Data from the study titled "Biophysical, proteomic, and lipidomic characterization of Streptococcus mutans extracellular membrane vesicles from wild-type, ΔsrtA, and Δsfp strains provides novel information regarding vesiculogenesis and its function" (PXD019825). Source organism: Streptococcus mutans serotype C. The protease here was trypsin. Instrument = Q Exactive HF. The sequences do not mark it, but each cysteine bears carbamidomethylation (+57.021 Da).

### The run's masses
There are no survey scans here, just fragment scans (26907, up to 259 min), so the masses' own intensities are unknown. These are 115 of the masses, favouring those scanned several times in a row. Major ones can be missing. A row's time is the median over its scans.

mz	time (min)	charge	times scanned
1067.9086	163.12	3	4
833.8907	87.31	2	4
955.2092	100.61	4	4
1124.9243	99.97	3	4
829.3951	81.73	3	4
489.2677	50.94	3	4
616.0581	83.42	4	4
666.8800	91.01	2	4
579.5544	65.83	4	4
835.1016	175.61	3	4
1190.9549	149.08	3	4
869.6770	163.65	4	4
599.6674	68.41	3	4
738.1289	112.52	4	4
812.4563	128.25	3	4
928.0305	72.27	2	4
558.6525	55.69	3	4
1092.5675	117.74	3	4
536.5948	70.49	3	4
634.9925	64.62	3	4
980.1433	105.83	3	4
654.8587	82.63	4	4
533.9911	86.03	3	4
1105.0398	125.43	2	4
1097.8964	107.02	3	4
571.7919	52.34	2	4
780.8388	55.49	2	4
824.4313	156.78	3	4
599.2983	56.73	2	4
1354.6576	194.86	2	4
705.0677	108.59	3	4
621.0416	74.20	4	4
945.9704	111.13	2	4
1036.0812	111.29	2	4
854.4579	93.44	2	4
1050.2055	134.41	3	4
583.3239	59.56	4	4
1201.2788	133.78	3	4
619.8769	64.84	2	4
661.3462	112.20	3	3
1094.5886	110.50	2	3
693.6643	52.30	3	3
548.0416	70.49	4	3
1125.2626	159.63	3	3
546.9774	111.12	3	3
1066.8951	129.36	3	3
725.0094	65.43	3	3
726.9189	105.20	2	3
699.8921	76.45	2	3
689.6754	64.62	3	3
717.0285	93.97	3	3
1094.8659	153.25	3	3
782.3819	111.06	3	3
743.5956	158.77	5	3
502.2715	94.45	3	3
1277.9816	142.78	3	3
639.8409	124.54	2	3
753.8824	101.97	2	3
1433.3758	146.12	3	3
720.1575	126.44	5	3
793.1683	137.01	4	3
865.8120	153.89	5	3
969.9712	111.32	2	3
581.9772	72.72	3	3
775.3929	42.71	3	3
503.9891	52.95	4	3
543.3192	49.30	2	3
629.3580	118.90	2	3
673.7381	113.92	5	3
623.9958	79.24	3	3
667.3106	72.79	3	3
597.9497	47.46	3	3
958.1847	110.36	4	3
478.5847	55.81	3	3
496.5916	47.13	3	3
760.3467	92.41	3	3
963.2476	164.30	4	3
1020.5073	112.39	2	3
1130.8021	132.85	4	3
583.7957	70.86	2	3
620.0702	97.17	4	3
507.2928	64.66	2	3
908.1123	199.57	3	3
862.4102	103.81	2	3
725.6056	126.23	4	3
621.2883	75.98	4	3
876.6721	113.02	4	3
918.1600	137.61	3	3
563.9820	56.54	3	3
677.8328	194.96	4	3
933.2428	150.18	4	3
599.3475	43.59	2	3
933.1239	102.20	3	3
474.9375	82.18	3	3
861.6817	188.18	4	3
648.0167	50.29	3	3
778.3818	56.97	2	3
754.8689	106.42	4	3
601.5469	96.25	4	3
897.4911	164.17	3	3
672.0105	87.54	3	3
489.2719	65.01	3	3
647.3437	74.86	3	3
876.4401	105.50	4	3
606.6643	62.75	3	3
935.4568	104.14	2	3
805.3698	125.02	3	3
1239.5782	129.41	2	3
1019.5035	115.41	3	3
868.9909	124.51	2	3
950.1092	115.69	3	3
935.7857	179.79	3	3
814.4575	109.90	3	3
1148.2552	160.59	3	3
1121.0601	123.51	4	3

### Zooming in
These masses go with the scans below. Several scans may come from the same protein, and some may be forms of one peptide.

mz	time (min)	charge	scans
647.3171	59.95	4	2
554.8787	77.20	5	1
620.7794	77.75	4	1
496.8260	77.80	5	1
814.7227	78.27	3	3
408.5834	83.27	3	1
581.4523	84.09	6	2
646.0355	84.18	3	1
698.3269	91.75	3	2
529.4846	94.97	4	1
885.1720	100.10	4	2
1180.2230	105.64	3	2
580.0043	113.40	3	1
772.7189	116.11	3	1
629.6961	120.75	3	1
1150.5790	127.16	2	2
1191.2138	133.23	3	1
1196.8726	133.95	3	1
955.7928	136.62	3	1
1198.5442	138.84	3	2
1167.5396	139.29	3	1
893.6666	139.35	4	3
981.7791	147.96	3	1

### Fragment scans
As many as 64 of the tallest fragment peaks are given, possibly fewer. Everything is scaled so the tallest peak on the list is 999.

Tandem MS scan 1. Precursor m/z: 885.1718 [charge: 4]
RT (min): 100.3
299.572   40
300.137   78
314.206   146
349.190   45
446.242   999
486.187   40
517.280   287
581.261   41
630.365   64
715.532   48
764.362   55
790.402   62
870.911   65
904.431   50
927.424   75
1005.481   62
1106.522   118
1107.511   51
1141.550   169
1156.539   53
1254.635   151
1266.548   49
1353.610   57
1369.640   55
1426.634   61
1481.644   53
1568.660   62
Peaks accounted for: 300.137 is int APM, 314.206 is b3, 349.190 is y3, 446.242 is y4, 517.280 is y5, 630.365 is y6, 764.362 is b14(2+), 790.402 is b7, 870.911 is b16-NH3(2+), 904.431 is y8, 1005.481 is y9, 1106.522 is y10, 1141.550 is b10, 1254.635 is b11, 1266.548 is y11, 1353.610 is y12, 1369.640 is b12, 1481.644 is y14, 1568.660 is y15
Top hit: TIVFNTNHDVLDGTETVISGASCTTNCLAPMAK
Match probability: 99%
Source protein: Glyceraldehyde-3-phosphate dehydrogenase (gapC, Q8DVV3)

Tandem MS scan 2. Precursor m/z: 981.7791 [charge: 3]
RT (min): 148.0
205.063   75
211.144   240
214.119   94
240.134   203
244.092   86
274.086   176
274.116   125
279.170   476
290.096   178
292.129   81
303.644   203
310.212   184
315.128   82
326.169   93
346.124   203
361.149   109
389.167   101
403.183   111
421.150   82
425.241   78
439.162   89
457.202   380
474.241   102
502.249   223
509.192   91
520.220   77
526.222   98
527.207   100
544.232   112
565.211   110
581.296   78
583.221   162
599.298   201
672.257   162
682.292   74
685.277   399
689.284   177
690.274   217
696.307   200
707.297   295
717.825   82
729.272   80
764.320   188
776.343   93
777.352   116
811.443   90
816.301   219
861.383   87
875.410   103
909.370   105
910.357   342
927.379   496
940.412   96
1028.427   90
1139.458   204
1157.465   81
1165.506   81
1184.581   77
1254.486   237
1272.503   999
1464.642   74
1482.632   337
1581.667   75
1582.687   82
Peaks accounted for: 205.063 is int GM(+15.99), 211.144 is int PI, 214.119 is b3, 244.092 is int NE, 274.116 is int SFG-H2O, 279.170 is y2, 290.096 is int SSD, 292.129 is int SFG, 310.212 is int PIV, 315.128 is int ANE, 326.169 is int DPI, 346.124 is int TED, 389.167 is int VSSD, 403.183 is int SSDI, 439.162 is int GM(+15.99)SF, 457.202 is b5, 526.222 is b6-H2O, 527.207 is b6-NH3, 544.232 is b6, 599.298 is int PIVSSD, 689.284 is b7-H2O, 690.274 is b7-NH3, 707.297 is b7, 764.320 is b8, 861.383 is y8, 909.370 is b9-H2O, 910.357 is b9-NH3, 927.379 is b9, 1028.427 is b10, 1139.458 is b11-H2O, 1157.465 is b11, 1254.486 is b12-H2O, 1272.503 is b12, 1464.642 is b14-H2O, 1482.632 is b14
Top hit: AAANESYGYTEDPIVSSDIVGM(+15.99)SFGSLF
Match probability: 90%
Source protein: Glyceraldehyde-3-phosphate dehydrogenase (gapC, Q8DVV3)

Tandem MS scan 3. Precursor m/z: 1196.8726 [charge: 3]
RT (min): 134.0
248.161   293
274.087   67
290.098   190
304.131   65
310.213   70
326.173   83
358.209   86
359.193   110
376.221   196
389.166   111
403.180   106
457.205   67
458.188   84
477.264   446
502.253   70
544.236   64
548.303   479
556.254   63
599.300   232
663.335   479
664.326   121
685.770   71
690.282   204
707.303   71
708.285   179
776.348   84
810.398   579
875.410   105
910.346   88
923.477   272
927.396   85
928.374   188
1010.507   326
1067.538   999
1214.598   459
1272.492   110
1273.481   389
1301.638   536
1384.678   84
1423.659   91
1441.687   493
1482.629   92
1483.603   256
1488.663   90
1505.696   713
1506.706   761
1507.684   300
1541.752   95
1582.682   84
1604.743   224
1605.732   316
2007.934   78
Peaks accounted for: 248.161 is y2, 290.098 is int SSD, 304.131 is int VGM(+15.99), 310.213 is int PIV, 326.173 is int DPI, 358.209 is y3-H2O, 359.193 is y3-NH3, 376.221 is y3, 389.166 is int VSSD, 403.180 is int SSDI, 458.188 is b5, 477.264 is y4, 548.303 is y5, 599.300 is y11-NH3(2+), 663.335 is y6, 690.282 is b7-H2O, 708.285 is b7, 810.398 is y7, 910.346 is b9-H2O, 923.477 is y8, 928.374 is b9, 1010.507 is y9, 1067.538 is y10, 1214.598 is y11, 1273.481 is b12, 1301.638 is y12, 1384.678 is y13-CH4SO, 1441.687 is y14-CH4SO, 1483.603 is b14, 1488.663 is y14-NH3, 1505.696 is y14, 1506.706 is y14 isotope, 1582.682 is b15, 1604.743 is y15, 1605.732 is y15 isotope
Top hit: AAAN(+0.98)ESYGYTEDPIVSSDIVGM(+15.99)SFGSLFDATQTK
Match probability: 75%
Source protein: Glyceraldehyde-3-phosphate dehydrogenase (gapC, Q8DVV3), if the peptide is right

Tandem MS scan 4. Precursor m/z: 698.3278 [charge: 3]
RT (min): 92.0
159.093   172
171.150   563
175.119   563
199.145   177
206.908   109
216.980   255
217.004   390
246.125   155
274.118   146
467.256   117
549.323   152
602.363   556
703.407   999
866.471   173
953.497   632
Peaks accounted for: 159.093 is immonium W, 171.150 is a2, 175.119 is y1, 199.145 is b2, 246.125 is int SW-CO, 274.118 is int SW, 602.363 is y5, 703.407 is y6, 866.471 is y7, 953.497 is y8
Top hit: VVSWYDNEM(+15.99)SYTSQLVR
Match probability: 90%
Source protein: Glyceraldehyde-3-phosphate dehydrogenase (gapC, Q8DVV3)

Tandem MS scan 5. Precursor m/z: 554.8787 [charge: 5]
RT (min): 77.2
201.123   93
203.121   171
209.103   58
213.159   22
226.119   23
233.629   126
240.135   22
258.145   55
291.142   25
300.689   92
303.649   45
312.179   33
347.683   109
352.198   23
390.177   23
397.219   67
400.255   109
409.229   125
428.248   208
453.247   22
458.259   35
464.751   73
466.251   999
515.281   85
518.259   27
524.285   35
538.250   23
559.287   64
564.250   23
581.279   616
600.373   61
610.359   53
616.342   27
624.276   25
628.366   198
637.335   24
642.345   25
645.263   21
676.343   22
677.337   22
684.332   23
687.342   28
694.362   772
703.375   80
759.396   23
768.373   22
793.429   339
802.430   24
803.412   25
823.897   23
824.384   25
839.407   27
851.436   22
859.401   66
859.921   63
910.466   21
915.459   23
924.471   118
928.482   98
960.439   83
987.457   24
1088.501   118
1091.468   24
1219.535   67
Peaks accounted for: 201.123 is b2, 209.103 is int HA, 213.159 is int VL, 233.629 is y4(2+), 258.145 is b5(2+), 291.142 is y5(2+), 312.179 is y2, 347.683 is y6(2+), 352.198 is int TIH, 397.219 is y7(2+), 409.229 is y3, 428.248 is int IKEG, 453.247 is int TTIH, 458.259 is b4, 466.251 is y4, 515.281 is b5, 518.259 is y9-NH3(2+), 564.250 is y5-NH3, 581.279 is y5, 600.373 is a6, 610.359 is b6-H2O, 628.366 is b6, 677.337 is y6-NH3, 694.362 is y6, 793.429 is y7, 859.921 is b16(2+), 924.471 is y8
Top hit: SIKEGLMTTIHAYTGDQMVLDGPHR
Match probability: 99%
Source protein: Glyceraldehyde-3-phosphate dehydrogenase (gapC, Q8DVV3)

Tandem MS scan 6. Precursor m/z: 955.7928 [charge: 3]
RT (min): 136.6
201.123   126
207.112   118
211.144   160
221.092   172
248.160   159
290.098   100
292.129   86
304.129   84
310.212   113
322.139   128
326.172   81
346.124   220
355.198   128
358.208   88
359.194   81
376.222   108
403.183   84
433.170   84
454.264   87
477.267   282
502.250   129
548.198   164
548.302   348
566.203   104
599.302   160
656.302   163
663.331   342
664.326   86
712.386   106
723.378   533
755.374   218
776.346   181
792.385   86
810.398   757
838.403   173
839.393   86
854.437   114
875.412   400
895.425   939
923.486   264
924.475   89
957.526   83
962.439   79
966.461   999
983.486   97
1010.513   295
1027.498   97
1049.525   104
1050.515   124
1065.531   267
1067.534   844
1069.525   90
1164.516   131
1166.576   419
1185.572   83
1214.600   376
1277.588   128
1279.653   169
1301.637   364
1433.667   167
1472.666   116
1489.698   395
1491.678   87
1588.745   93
Peaks accounted for: 201.123 is int SL, 211.144 is int PI, 221.092 is b2, 248.160 is y2, 290.098 is int SSD, 292.129 is int SFG, 304.129 is b3-H2O, 310.212 is int PIV, 322.139 is b3, 326.172 is int DPI, 346.124 is int TED, 358.208 is y3-H2O, 359.194 is y3-NH3, 376.222 is y3, 403.183 is int SSDI, 433.170 is b4-H2O, 477.267 is y4, 548.198 is b5-H2O, 548.302 is y5, 566.203 is b5, 599.302 is int PIVSSD, 663.331 is y6, 776.346 is b7, 792.385 is y7-H2O, 810.398 is y7, 875.412 is b8, 923.486 is y8, 962.439 is b9, 1010.513 is y9, 1049.525 is y10-H2O, 1050.515 is y10-NH3, 1067.534 is y10, 1164.516 is b11, 1214.600 is y11, 1277.588 is b12, 1301.637 is y12, 1433.667 is b14, 1472.666 is y14-NH3, 1489.698 is y14
Top hit: GYTEDPIVSSDIVGMSFGSLFDATQTK
Match probability: 99%
Source protein: Glyceraldehyde-3-phosphate dehydrogenase (gapC, Q8DVV3)

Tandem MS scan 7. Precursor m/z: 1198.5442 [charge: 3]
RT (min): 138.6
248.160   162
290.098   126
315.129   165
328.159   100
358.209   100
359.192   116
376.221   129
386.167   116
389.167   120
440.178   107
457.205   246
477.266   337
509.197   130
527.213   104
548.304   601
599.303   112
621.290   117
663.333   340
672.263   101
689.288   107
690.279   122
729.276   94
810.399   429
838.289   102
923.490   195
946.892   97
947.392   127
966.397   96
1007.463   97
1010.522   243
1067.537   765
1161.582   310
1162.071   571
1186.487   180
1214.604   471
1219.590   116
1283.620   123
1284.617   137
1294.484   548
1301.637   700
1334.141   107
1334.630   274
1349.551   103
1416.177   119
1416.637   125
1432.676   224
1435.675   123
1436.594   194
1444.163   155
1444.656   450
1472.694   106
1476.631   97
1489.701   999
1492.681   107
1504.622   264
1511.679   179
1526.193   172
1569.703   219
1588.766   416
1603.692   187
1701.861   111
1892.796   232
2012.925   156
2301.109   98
Compared with scan 6, the neutral mass is about 728.25 Da heavier. The peaks in common include that scan's y6, y7, y8, y9, y10, y11, y12 and y14. Shifted by that mass: that scan's b5 to 1294.484 (b12 here), b7 to 1504.622 (b14 here), b8 to 1603.692 (b15 here), b11 to 1892.796 (b18 here).
Peaks accounted for: 248.160 is y2, 290.098 is int SSD, 315.129 is int ANE, 328.159 is b4, 358.209 is y3-H2O, 359.192 is y3-NH3, 376.221 is y3, 386.167 is int AANE, 389.167 is int VSSD, 440.178 is b5-NH3, 457.205 is b5, 477.266 is y4, 527.213 is b6-NH3, 548.304 is y5, 599.303 is int PIVSSD, 663.333 is y6, 689.288 is b7-H2O, 690.279 is b7-NH3, 810.399 is y7, 923.490 is y8, 1010.522 is y9, 1067.537 is y10, 1214.604 is y11, 1283.620 is y24(2+), 1284.617 is y12-NH3, 1294.484 is b12, 1301.637 is y12, 1334.141 is y25(2+), 1432.676 is y13, 1435.675 is y27-NH3(2+), 1444.163 is y27(2+), 1444.656 is y27(2+) isotope, 1476.631 is a14, 1489.701 is y14, 1504.622 is b14, 1588.766 is y15, 1603.692 is b15, 1701.861 is y16, 1892.796 is b18
Top hit: AAANESYGYTEDPIVSSDIVGMSFGSLFDATQTK, carrying a sodium ion in place of a proton (+21.982 Da) at an undetermined site
Match probability: 90%
Source protein: Glyceraldehyde-3-phosphate dehydrogenase (gapC, Q8DVV3)

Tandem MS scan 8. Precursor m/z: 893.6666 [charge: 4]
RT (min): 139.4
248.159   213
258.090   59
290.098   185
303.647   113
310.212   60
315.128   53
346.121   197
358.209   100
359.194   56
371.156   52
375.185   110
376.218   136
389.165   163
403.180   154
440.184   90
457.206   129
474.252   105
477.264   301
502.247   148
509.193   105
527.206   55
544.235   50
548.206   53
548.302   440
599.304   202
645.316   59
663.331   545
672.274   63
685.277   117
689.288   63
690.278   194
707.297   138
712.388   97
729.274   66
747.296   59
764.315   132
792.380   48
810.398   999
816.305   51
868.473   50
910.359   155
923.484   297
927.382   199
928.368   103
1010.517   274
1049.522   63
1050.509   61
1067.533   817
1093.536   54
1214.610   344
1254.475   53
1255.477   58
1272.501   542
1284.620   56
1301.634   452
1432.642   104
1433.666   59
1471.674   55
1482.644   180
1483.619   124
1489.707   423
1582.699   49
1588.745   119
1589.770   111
Against scan 7, the neutral mass is about 21.97 Da lighter. The peaks in common include that scan's y7, y8, y9, y10, y11, y12, y14 and y15. Shifted by that mass: that scan's b12 to 1272.501, b14 to 1482.644.
Peaks accounted for: 248.159 is y2, 290.098 is int SSD, 310.212 is int PIV, 315.128 is int ANE, 346.121 is int TED, 358.209 is y3-H2O, 359.194 is y3-NH3, 376.218 is y3, 389.165 is int VSSD, 403.180 is int SSDI, 440.184 is b5-NH3, 457.206 is b5, 477.264 is y4, 527.206 is b6-NH3, 544.235 is b6, 548.302 is y5, 599.304 is int PIVSSD, 645.316 is y6-H2O, 663.331 is y6, 689.288 is b7-H2O, 690.278 is b7-NH3, 707.297 is b7, 747.296 is b8-NH3, 764.315 is b8, 792.380 is y7-H2O, 810.398 is y7, 910.359 is b9-NH3, 923.484 is y8, 927.382 is b9, 1010.517 is y9, 1049.522 is y10-H2O, 1050.509 is y10-NH3, 1067.533 is y10, 1093.536 is y21-NH3(2+), 1214.610 is y11, 1254.475 is b12-H2O, 1255.477 is b12-NH3, 1272.501 is b12, 1284.620 is y12-NH3, 1301.634 is y12, 1471.674 is y14-H2O, 1482.644 is b14, 1489.707 is y14, 1588.745 is y15
Top hit: AAANESYGYTEDPIVSSDIVGMSFGSLFDATQTK
Match probability: 99%
Source protein: Glyceraldehyde-3-phosphate dehydrogenase (gapC, Q8DVV3)

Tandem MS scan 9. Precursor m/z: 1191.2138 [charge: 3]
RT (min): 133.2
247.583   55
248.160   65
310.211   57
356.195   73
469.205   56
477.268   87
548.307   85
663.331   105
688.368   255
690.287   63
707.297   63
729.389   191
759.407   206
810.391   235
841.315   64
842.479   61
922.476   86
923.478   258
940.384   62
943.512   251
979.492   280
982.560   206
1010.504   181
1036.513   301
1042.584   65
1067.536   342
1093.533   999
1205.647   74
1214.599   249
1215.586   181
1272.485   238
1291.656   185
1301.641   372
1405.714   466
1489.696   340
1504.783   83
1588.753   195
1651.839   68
Same neutral mass as scan 8, at another charge, but 6 min earlier. The peaks in common include scan 8's y7, y8, y9, y10, y11, y12, y14 and y15.
Peaks accounted for: 248.160 is y2, 310.211 is int PIV, 477.268 is y4, 548.307 is y5, 663.331 is y6, 707.297 is b7, 810.391 is y7, 923.478 is y8, 1010.504 is y9, 1036.513 is y20-H2O(2+), 1067.536 is y10, 1093.533 is y21-NH3(2+), 1214.599 is y11, 1272.485 is b12, 1301.641 is y12, 1489.696 is y14, 1588.753 is y15
Top hit: AAANESYGYTEDPIVSSDIVGMSFGSLFDATQTK
Match probability: 90%
Source protein: Glyceraldehyde-3-phosphate dehydrogenase (gapC, Q8DVV3)
Further peaks fit a co-eluting peptide: LVINQPFAVTSTEGSYDVFVNVVGGGYAGQSGAIR/3 at m/z 1191.61, with 688.368 is y7, 759.407 is y8, 922.476 is y9, 979.492 is y10, 1405.714 is y15, 1504.783 is y16

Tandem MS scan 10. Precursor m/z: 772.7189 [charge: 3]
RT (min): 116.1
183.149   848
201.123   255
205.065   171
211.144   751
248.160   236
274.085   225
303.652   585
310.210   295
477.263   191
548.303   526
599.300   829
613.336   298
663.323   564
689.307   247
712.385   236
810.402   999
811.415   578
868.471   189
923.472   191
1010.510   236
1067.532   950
Compared with scan 6, this peptide measures about 549.22 Da lighter. Recurring here: that scan's y2, y4, y5, y6, y7, y8, y9 and y10.
Peaks accounted for: 183.149 is a2, 201.123 is int SL, 205.065 is int GM(+15.99), 211.144 is b2, 248.160 is y2, 310.210 is b3, 477.263 is y4, 548.303 is y5, 599.300 is b6, 663.323 is y6, 712.385 is b7, 810.402 is y7, 868.471 is b9, 923.472 is y8, 1010.510 is y9, 1067.532 is y10
Top hit: PIVSSDIVGM(+15.99)SFGSLFDATQTK
Match probability: 99%
Source protein: Glyceraldehyde-3-phosphate dehydrogenase (gapC, Q8DVV3)

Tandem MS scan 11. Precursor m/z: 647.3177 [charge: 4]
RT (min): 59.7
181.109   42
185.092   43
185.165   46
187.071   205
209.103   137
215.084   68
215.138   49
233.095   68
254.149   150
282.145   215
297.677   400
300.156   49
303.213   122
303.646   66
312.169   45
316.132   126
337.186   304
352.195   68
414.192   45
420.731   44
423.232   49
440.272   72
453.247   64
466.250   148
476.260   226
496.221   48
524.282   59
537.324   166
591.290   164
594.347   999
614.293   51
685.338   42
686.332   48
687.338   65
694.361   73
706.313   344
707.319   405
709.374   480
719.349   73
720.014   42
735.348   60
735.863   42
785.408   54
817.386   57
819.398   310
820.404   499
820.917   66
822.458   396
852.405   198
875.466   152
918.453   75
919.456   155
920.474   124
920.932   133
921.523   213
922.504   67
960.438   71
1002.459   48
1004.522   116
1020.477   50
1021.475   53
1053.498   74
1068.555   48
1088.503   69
Peaks accounted for: 181.109 is int HA-CO, 187.071 is b2, 209.103 is int HA, 215.084 is int MT-H2O, 215.138 is int TI, 233.095 is int MT, 282.145 is b3-H2O, 297.677 is y5(2+), 300.156 is b3, 303.213 is y2, 352.195 is int TIH, 423.232 is int TIHA, 440.272 is y3, 453.247 is int TTIH, 537.324 is y4, 594.347 is y5, 614.293 is y16(3+), 709.374 is y6, 719.349 is y19(3+), 735.348 is y13(2+), 822.458 is y7, 852.405 is y15(2+), 920.932 is y16(2+), 921.523 is y8, 1068.555 is y9
Top hit: EGLMTTIHAYTGDQM(+15.99)VLDGPHRK
Match probability: 99%
Source protein: Glyceraldehyde-3-phosphate dehydrogenase (gapC, Q8DVV3)
Further peaks fit a co-eluting peptide: EANKPYSGTAVIDDFGPR/3 at m/z 646.32, with 476.260 is y4, 591.290 is y5, 706.313 is y6, 819.398 is y7

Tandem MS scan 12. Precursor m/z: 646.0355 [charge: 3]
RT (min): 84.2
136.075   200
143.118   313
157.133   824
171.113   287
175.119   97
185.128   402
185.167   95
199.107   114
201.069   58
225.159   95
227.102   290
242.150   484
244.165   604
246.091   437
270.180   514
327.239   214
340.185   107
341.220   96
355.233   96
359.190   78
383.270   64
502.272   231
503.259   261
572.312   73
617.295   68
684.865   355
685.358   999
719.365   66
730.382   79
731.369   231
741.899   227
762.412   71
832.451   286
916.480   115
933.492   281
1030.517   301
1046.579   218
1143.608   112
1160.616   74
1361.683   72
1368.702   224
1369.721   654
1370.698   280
Peaks accounted for: 143.118 is int IG-CO, 157.133 is a2, 171.113 is int IG, 175.119 is y1, 185.128 is b2, 199.107 is int PE-CO, 227.102 is int PE, 242.150 is b3, 270.180 is int GLV, 327.239 is a4, 340.185 is int IPE, 355.233 is b4, 502.272 is y5, 572.312 is y11(2+), 617.295 is y6, 685.358 is y13(2+), 730.382 is y7, 741.899 is y14(2+), 1030.517 is y10, 1143.608 is y11, 1369.721 is y13
Top hit: AIGLVIPELN(+0.98)GKLDGAAQR
Match probability: 70%
Alternative assignments: AIGLVIPELNGKLDGAAQ(+0.98)R (confidence 20%)
Positional isomers that this scan does not fully resolve.
Source protein: Glyceraldehyde-3-phosphate dehydrogenase (gapC, Q8DVV3)

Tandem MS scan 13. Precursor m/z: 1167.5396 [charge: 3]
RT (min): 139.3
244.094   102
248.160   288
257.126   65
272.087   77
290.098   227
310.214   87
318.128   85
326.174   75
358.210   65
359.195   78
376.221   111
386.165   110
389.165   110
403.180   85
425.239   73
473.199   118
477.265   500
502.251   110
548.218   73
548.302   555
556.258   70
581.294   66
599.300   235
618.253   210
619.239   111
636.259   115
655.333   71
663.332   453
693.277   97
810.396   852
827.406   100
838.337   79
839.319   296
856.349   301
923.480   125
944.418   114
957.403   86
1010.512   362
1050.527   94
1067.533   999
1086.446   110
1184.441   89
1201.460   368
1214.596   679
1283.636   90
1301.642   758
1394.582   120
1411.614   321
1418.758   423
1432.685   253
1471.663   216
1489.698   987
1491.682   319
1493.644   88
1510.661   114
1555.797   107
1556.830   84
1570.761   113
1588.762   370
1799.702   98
Relative to scan 9, this peptide measures about 71.02 Da lighter. Shared peaks include scan 9's y7, y8, y9, y10, y11, y12, y14 and y15. Moved by the same mass: that scan's b7 to 636.259 (b6 here), b12 to 1201.460 (b11 here).
Peaks accounted for: 244.094 is int NE, 248.160 is y2, 257.126 is b3, 272.087 is int SSD-H2O, 290.098 is int SSD, 310.214 is int PIV, 358.210 is y3-H2O, 359.195 is y3-NH3, 376.221 is y3, 386.165 is b4, 389.165 is int VSSD, 403.180 is int SSDI, 425.239 is int DPIV, 473.199 is b5, 477.265 is y4, 548.302 is y5, 599.300 is y11-NH3(2+), 618.253 is b6-H2O, 619.239 is b6-NH3, 636.259 is b6, 663.332 is y6, 693.277 is b7, 810.396 is y7, 838.337 is b8-H2O, 839.319 is b8-NH3, 856.349 is b8, 923.480 is y8, 957.403 is b9, 1010.512 is y9, 1050.527 is y10-NH3, 1067.533 is y10, 1086.446 is b10, 1184.441 is b11-NH3, 1201.460 is b11, 1214.596 is y11, 1283.636 is y12-H2O, 1301.642 is y12, 1394.582 is b13-NH3, 1411.614 is b13, 1432.685 is y13, 1471.663 is y14-H2O, 1489.698 is y14, 1493.644 is b14-NH3, 1510.661 is b14, 1570.761 is y15-H2O, 1588.762 is y15
Top hit: AANESYGYTEDPIVSSDIVGMSFGSLFDATQTK
Match probability: 99%
Source protein: Glyceraldehyde-3-phosphate dehydrogenase (gapC, Q8DVV3)

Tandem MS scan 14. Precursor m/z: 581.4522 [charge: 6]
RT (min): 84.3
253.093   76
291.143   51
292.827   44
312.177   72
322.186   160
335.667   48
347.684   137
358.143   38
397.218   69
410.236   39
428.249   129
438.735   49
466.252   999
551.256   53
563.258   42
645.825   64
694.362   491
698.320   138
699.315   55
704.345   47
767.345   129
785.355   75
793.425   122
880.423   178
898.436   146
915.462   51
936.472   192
Relative to scan 5, this peptide measures about 713.31 Da heavier. The peaks in common include scan 5's y2, y4, y5(2+), y6, y6(2+), y7 and y7(2+).
Peaks accounted for: 253.093 is int HD, 291.143 is y5(2+), 312.177 is y2, 322.186 is b3, 347.684 is y6(2+), 397.218 is y7(2+), 428.249 is int IKEG, 466.252 is y4, 551.256 is b5, 694.362 is y6, 698.320 is b6, 767.345 is b7-H2O, 785.355 is b7, 793.425 is y7, 880.423 is b8-H2O, 898.436 is b8
Top hit: ALHDNFSIKEGLM(+15.99)TTIHAYTGDQMVLDGPHR
Match probability: 80%
Alternative assignments: ALHDNFSIKEGLMTTIHAYTGDQM(+15.99)VLDGPHR (confidence 10%)
Positional isomers that this scan does not fully resolve.
Source protein: Glyceraldehyde-3-phosphate dehydrogenase (gapC, Q8DVV3)

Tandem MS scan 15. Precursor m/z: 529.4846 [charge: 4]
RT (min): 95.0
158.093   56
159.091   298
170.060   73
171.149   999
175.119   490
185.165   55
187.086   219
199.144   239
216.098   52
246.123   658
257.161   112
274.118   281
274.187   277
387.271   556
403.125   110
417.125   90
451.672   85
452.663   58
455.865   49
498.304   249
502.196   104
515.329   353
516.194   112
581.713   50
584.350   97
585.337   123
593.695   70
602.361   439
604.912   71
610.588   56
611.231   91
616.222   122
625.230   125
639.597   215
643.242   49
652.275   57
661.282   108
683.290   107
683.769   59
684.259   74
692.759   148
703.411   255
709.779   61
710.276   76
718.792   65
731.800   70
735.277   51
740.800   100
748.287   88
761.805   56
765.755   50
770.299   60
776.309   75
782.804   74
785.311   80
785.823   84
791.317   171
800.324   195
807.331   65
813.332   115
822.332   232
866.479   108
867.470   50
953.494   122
Against scan 4, this peptide measures about 21.95 Da heavier. Recurring here: that scan's b2, y1, y5, y6, y7 and y8.
Peaks accounted for: 158.093 is y1-NH3, 159.091 is immonium W, 171.149 is a2, 175.119 is y1, 199.144 is b2, 216.098 is int SQ, 246.123 is int SW-CO, 257.161 is y2-NH3, 274.118 is int SW, 274.187 is y2, 387.271 is y3, 498.304 is y4-NH3, 515.329 is y4, 584.350 is y5-H2O, 585.337 is y5-NH3, 602.361 is y5, 683.290 is y11(2+), 703.411 is y6, 731.800 is y12-H2O(2+), 740.800 is y12(2+), 813.332 is y13-H2O(2+), 822.332 is y13(2+), 866.479 is y7, 953.494 is y8
Top hit: VVSWYDNEMSYTSQLVR plus a calcium ion in place of two protons (+37.947 Da), site not determined
Match probability: 90%
Source protein: Glyceraldehyde-3-phosphate dehydrogenase (gapC, Q8DVV3)

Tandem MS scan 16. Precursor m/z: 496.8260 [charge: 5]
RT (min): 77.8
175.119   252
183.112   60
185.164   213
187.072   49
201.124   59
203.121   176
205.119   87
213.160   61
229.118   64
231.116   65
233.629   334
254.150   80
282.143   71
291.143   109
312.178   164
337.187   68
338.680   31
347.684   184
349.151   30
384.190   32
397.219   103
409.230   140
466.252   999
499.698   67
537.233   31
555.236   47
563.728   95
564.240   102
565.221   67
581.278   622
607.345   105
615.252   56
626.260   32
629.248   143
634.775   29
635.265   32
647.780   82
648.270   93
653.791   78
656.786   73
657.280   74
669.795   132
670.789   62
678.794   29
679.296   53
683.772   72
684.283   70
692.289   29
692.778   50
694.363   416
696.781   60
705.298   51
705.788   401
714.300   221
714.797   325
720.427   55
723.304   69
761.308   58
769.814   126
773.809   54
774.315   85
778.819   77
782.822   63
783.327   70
Peaks accounted for: 175.119 is y1, 185.164 is int VL-CO, 187.072 is b2, 201.124 is int LD-CO, 203.121 is int MV-CO, 205.119 is y3(2+), 213.160 is int VL, 229.118 is int LD, 231.116 is int MV, 233.629 is y4(2+), 282.143 is b3-H2O, 291.143 is y5(2+), 312.178 is y2, 338.680 is y6-H2O(2+), 347.684 is y6(2+), 397.219 is y7(2+), 409.230 is y3, 466.252 is y4, 581.278 is y5, 694.363 is y6, 705.788 is b13-H2O(2+), 714.797 is b13(2+), 769.814 is b14-H2O(2+), 778.819 is b14(2+)
Top hit: EGLMTTIHAYTGDQMVLDGPHR with a calcium ion in place of two protons (+37.947 Da); the site is not settled
Match probability: 40%
Source protein: Glyceraldehyde-3-phosphate dehydrogenase (gapC, Q8DVV3), if the peptide is right

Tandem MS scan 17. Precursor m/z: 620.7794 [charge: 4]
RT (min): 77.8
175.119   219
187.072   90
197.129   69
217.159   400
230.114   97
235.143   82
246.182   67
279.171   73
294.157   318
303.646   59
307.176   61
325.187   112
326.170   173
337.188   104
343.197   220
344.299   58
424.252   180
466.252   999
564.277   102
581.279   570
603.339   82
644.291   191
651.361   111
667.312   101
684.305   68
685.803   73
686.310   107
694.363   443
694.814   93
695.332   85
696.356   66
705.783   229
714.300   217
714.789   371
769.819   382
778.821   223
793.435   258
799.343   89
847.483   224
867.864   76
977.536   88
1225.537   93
Peaks accounted for: 175.119 is y1, 187.072 is b2, 466.252 is y4, 581.279 is y5, 694.363 is y6, 705.783 is b13-H2O(2+), 714.789 is b13(2+), 769.819 is b14-H2O(2+), 778.821 is b14(2+), 793.435 is y7, 799.343 is y14(2+), 867.864 is y15(2+)
Top hit: EGLMTTIHAYTGDQMVLDGPHR and a calcium ion in place of two protons (+37.947 Da), position not fixed by the fragments
Match probability: 40%
Source protein: Glyceraldehyde-3-phosphate dehydrogenase (gapC, Q8DVV3), if the peptide is right

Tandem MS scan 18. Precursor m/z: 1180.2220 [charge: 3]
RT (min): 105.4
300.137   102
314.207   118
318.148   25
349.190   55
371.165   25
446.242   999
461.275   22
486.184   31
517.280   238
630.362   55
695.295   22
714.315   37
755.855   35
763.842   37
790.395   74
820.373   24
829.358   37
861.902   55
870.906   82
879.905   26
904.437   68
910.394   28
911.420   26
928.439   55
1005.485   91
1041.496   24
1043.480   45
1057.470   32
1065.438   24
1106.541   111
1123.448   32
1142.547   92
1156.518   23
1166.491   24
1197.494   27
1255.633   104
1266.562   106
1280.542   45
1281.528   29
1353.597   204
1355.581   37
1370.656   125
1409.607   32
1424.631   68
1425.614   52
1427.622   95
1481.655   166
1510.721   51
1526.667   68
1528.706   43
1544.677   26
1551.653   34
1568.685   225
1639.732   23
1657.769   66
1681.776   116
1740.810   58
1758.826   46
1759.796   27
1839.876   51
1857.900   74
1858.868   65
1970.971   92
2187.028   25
Compared with scan 1, the neutral mass is about 0.99 Da heavier. The peaks in common include scan 1's y6, y8, y9, y10, y11, y12, y14 and y15. Shifted by that mass: scan 1's b10 to 1142.547, b11 to 1255.633, b12 to 1370.656.
Peaks accounted for: 300.137 is int APM, 314.207 is b3, 349.190 is y3, 446.242 is y4, 461.275 is b4, 517.280 is y5, 630.362 is y6, 755.855 is b14-H2O(2+), 790.395 is y7, 870.906 is b16-H2O(2+), 879.905 is b16(2+), 904.437 is y8, 911.420 is b8-NH3, 1005.485 is y9, 1043.480 is b9, 1106.541 is y10, 1142.547 is b10, 1255.633 is b11, 1266.562 is y11, 1353.597 is y12, 1370.656 is b12, 1424.631 is y13, 1481.655 is y14, 1510.721 is b14-H2O, 1551.653 is y15-NH3, 1568.685 is y15, 1657.769 is b15, 1681.776 is y16, 1740.810 is b16-H2O, 1758.826 is b16, 1839.876 is b17-H2O, 1857.900 is b17, 1970.971 is b18
Top hit: TIVFN(+0.98)TNHDVLDGTETVISGASCTTNCLAPMAK
Match probability: 50%
Alternative assignments: TIVFNTN(+0.98)HDVLDGTETVISGASCTTNCLAPMAK (confidence 45%)
Positional isomers that this scan does not fully resolve.
Source protein: Glyceraldehyde-3-phosphate dehydrogenase (gapC, Q8DVV3)

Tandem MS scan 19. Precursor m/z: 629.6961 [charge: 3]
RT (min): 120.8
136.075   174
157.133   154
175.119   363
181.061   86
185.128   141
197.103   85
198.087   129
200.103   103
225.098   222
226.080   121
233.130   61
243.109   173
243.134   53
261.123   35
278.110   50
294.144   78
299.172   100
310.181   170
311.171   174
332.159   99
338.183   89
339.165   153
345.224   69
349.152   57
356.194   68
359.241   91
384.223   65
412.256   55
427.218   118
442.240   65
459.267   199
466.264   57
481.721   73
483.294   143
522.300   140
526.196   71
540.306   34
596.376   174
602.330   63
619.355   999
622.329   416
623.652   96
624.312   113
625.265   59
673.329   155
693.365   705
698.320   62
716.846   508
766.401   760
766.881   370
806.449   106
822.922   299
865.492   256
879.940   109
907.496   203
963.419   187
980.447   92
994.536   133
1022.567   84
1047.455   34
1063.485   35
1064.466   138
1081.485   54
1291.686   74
Peaks accounted for: no assignments
Top hit: unidentified

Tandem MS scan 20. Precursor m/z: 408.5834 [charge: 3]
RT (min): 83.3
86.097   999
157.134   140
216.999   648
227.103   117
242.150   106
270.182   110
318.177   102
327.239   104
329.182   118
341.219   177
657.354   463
Peaks accounted for: 86.097 is immonium L/I, 157.134 is a2, 227.103 is int PE, 242.150 is b3, 270.182 is int GLV, 318.177 is y3, 329.182 is y6(2+), 657.354 is y6
Top hit: AIGLVIPELNGK
Match probability: 90%
Source protein: Glyceraldehyde-3-phosphate dehydrogenase (gapC, Q8DVV3)

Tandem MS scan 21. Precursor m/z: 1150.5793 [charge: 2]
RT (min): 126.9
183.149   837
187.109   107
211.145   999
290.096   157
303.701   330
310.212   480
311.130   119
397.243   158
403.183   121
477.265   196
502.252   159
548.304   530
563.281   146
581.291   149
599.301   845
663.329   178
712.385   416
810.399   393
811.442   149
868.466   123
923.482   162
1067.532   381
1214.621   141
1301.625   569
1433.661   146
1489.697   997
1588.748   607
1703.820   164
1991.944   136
Against scan 10, the neutral mass is about 15.99 Da lighter. Recurring here: that scan's b7, b9, y4, y5, y6, y7, y8 and y10.
Peaks accounted for: 183.149 is a2, 187.109 is int VS, 211.145 is b2, 290.096 is int SSD, 310.212 is b3, 397.243 is b4, 403.183 is int SSDI, 477.265 is y4, 548.304 is y5, 581.291 is b6-H2O, 599.301 is b6, 663.329 is y6, 712.385 is b7, 810.399 is y7, 868.466 is b9, 923.482 is y8, 1067.532 is y10, 1301.625 is y12, 1489.697 is y14, 1588.748 is y15
Top hit: PIVSSDIVGMSFGSLFDATQTK
Match probability: 99%
Source protein: Glyceraldehyde-3-phosphate dehydrogenase (gapC, Q8DVV3)

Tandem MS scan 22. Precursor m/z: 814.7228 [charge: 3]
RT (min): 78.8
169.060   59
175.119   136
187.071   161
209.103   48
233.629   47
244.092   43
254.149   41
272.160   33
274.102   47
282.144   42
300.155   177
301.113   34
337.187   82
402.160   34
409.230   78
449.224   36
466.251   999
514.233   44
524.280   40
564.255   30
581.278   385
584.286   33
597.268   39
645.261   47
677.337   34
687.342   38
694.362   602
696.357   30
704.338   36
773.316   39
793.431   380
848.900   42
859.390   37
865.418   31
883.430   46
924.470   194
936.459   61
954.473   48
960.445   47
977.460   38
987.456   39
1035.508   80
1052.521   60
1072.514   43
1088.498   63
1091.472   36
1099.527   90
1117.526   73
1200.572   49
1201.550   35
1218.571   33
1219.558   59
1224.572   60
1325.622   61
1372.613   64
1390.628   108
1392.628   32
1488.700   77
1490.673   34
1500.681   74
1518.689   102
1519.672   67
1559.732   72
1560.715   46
Compared with scan 5, the neutral mass is about 328.21 Da lighter. Shared peaks include that scan's y3, y4, y4(2+), y5, y6, y7 and y8. Shifted by that mass: scan 5's b5 to 187.071 (b2 here), b6 to 300.155 (b3 here).
Peaks accounted for: 169.060 is b2-H2O, 175.119 is y1, 187.071 is b2, 209.103 is int HA, 233.629 is y4(2+), 244.092 is int DQ, 272.160 is a3, 274.102 is int TGD, 282.144 is b3-H2O, 300.155 is b3, 301.113 is int GDQ, 402.160 is int TGDQ, 409.230 is y3, 449.224 is y4-NH3, 466.251 is y4, 514.233 is b5-H2O, 564.255 is y5-NH3, 581.278 is y5, 584.286 is y10(2+), 677.337 is y6-NH3, 694.362 is y6, 793.431 is y7, 848.900 is y15(2+), 865.418 is b8-H2O, 883.430 is b8, 924.470 is y8, 936.459 is b9-H2O, 954.473 is b9, 1035.508 is y9-NH3, 1052.521 is y9, 1099.527 is b10-H2O, 1117.526 is b10, 1200.572 is b11-H2O, 1218.571 is b11, 1224.572 is y11, 1325.622 is y12, 1372.613 is b13-H2O, 1390.628 is b13, 1488.700 is y13, 1500.681 is b14-H2O, 1518.689 is b14, 1559.732 is y14
Top hit: EGLMTTIHAYTGDQMVLDGPHR
Match probability: 99%
Source protein: Glyceraldehyde-3-phosphate dehydrogenase (gapC, Q8DVV3)

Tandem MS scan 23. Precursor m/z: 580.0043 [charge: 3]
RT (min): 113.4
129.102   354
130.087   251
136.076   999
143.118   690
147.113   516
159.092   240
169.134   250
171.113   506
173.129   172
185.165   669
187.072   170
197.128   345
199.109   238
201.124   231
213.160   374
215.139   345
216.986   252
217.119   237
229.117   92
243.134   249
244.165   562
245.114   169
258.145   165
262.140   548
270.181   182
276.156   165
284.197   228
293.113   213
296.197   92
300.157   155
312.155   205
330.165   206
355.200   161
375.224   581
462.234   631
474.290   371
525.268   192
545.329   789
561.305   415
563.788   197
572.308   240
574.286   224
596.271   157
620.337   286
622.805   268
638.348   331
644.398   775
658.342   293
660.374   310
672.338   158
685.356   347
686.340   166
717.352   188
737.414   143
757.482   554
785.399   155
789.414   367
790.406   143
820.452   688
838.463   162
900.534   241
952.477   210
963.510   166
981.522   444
Peaks accounted for: 129.102 is y1-H2O, 130.087 is y1-NH3, 147.113 is y1, 169.134 is a2, 197.128 is b2, 245.114 is y2-NH3, 262.140 is y2, 270.181 is int VAV, 284.197 is int LVA, 296.197 is b3, 355.200 is int VPTG, 375.224 is y3, 474.290 is y4, 545.329 is y5, 620.337 is b7-H2O, 638.348 is b7, 644.398 is y6, 737.414 is b8, 757.482 is y7, 820.452 is b9-H2O, 838.463 is b9, 900.534 is y8, 963.510 is b10-H2O, 981.522 is b10
Top hit: VPVPTGSVTE(+14.02)LVAVLDK
Match probability: 90%
Source protein: Glyceraldehyde-3-phosphate dehydrogenase (gapC, Q8DVV3)

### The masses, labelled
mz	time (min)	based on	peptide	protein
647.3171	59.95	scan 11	EGLMTTIHAYTGDQM(+15.99)VLDGPHRK	gapC
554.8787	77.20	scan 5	SIKEGLMTTIHAYTGDQMVLDGPHR	gapC
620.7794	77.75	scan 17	EGLMTTIHAYTGDQMVLDGPHR and a calcium ion in place of two protons (+37.947 Da), position not fixed by the fragments (only a guess)	gapC, if the peptide is right
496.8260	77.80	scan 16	EGLMTTIHAYTGDQMVLDGPHR + a calcium ion in place of two protons (+37.947 Da) (site open) (only a guess)	gapC, if the peptide is right
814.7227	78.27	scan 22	EGLMTTIHAYTGDQMVLDGPHR	gapC
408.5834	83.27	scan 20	AIGLVIPELNGK	gapC
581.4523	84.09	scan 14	ALHDNFSIKEGLM(+15.99)TTIHAYTGDQMVLDGPHR (site uncertain)	gapC
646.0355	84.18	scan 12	AIGLVIPELN(+0.98)GKLDGAAQR (site uncertain)	gapC
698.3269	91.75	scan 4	VVSWYDNEM(+15.99)SYTSQLVR	gapC
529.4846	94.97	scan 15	VVSWYDNEMSYTSQLVR, carrying a calcium ion in place of two protons (+37.947 Da) at an undetermined site	gapC
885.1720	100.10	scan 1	TIVFNTNHDVLDGTETVISGASCTTNCLAPMAK	gapC
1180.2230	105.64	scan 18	TIVFN(+0.98)TNHDVLDGTETVISGASCTTNCLAPMAK (site uncertain)	gapC
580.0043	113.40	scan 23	VPVPTGSVTE(+14.02)LVAVLDK	gapC
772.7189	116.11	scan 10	PIVSSDIVGM(+15.99)SFGSLFDATQTK	gapC
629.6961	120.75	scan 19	unassigned	-
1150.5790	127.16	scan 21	PIVSSDIVGMSFGSLFDATQTK	gapC
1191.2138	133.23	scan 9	AAANESYGYTEDPIVSSDIVGMSFGSLFDATQTK	gapC
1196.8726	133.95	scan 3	AAAN(+0.98)ESYGYTEDPIVSSDIVGM(+15.99)SFGSLFDATQTK (uncertain)	gapC, if the peptide is right
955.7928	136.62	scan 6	GYTEDPIVSSDIVGMSFGSLFDATQTK	gapC
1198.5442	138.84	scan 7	AAANESYGYTEDPIVSSDIVGMSFGSLFDATQTK + a sodium ion in place of a proton (+21.982 Da) (site open)	gapC
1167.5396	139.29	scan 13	AANESYGYTEDPIVSSDIVGMSFGSLFDATQTK	gapC
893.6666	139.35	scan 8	AAANESYGYTEDPIVSSDIVGMSFGSLFDATQTK	gapC
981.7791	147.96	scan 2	AAANESYGYTEDPIVSSDIVGM(+15.99)SFGSLF	gapC

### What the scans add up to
- Scans 1, 2, 4, 5, 6, 7, 8, 9, 10, 11, 12, 13, 14, 15, 18, 20, 21, 22 and 23: 14 peptides of Glyceraldehyde-3-phosphate dehydrogenase (gapC, Q8DVV3). These scans cover residues 131-195, 218-253, 266-299 and 311-327 of its 337 residues. Scans 3, 16 and 17 may belong here too.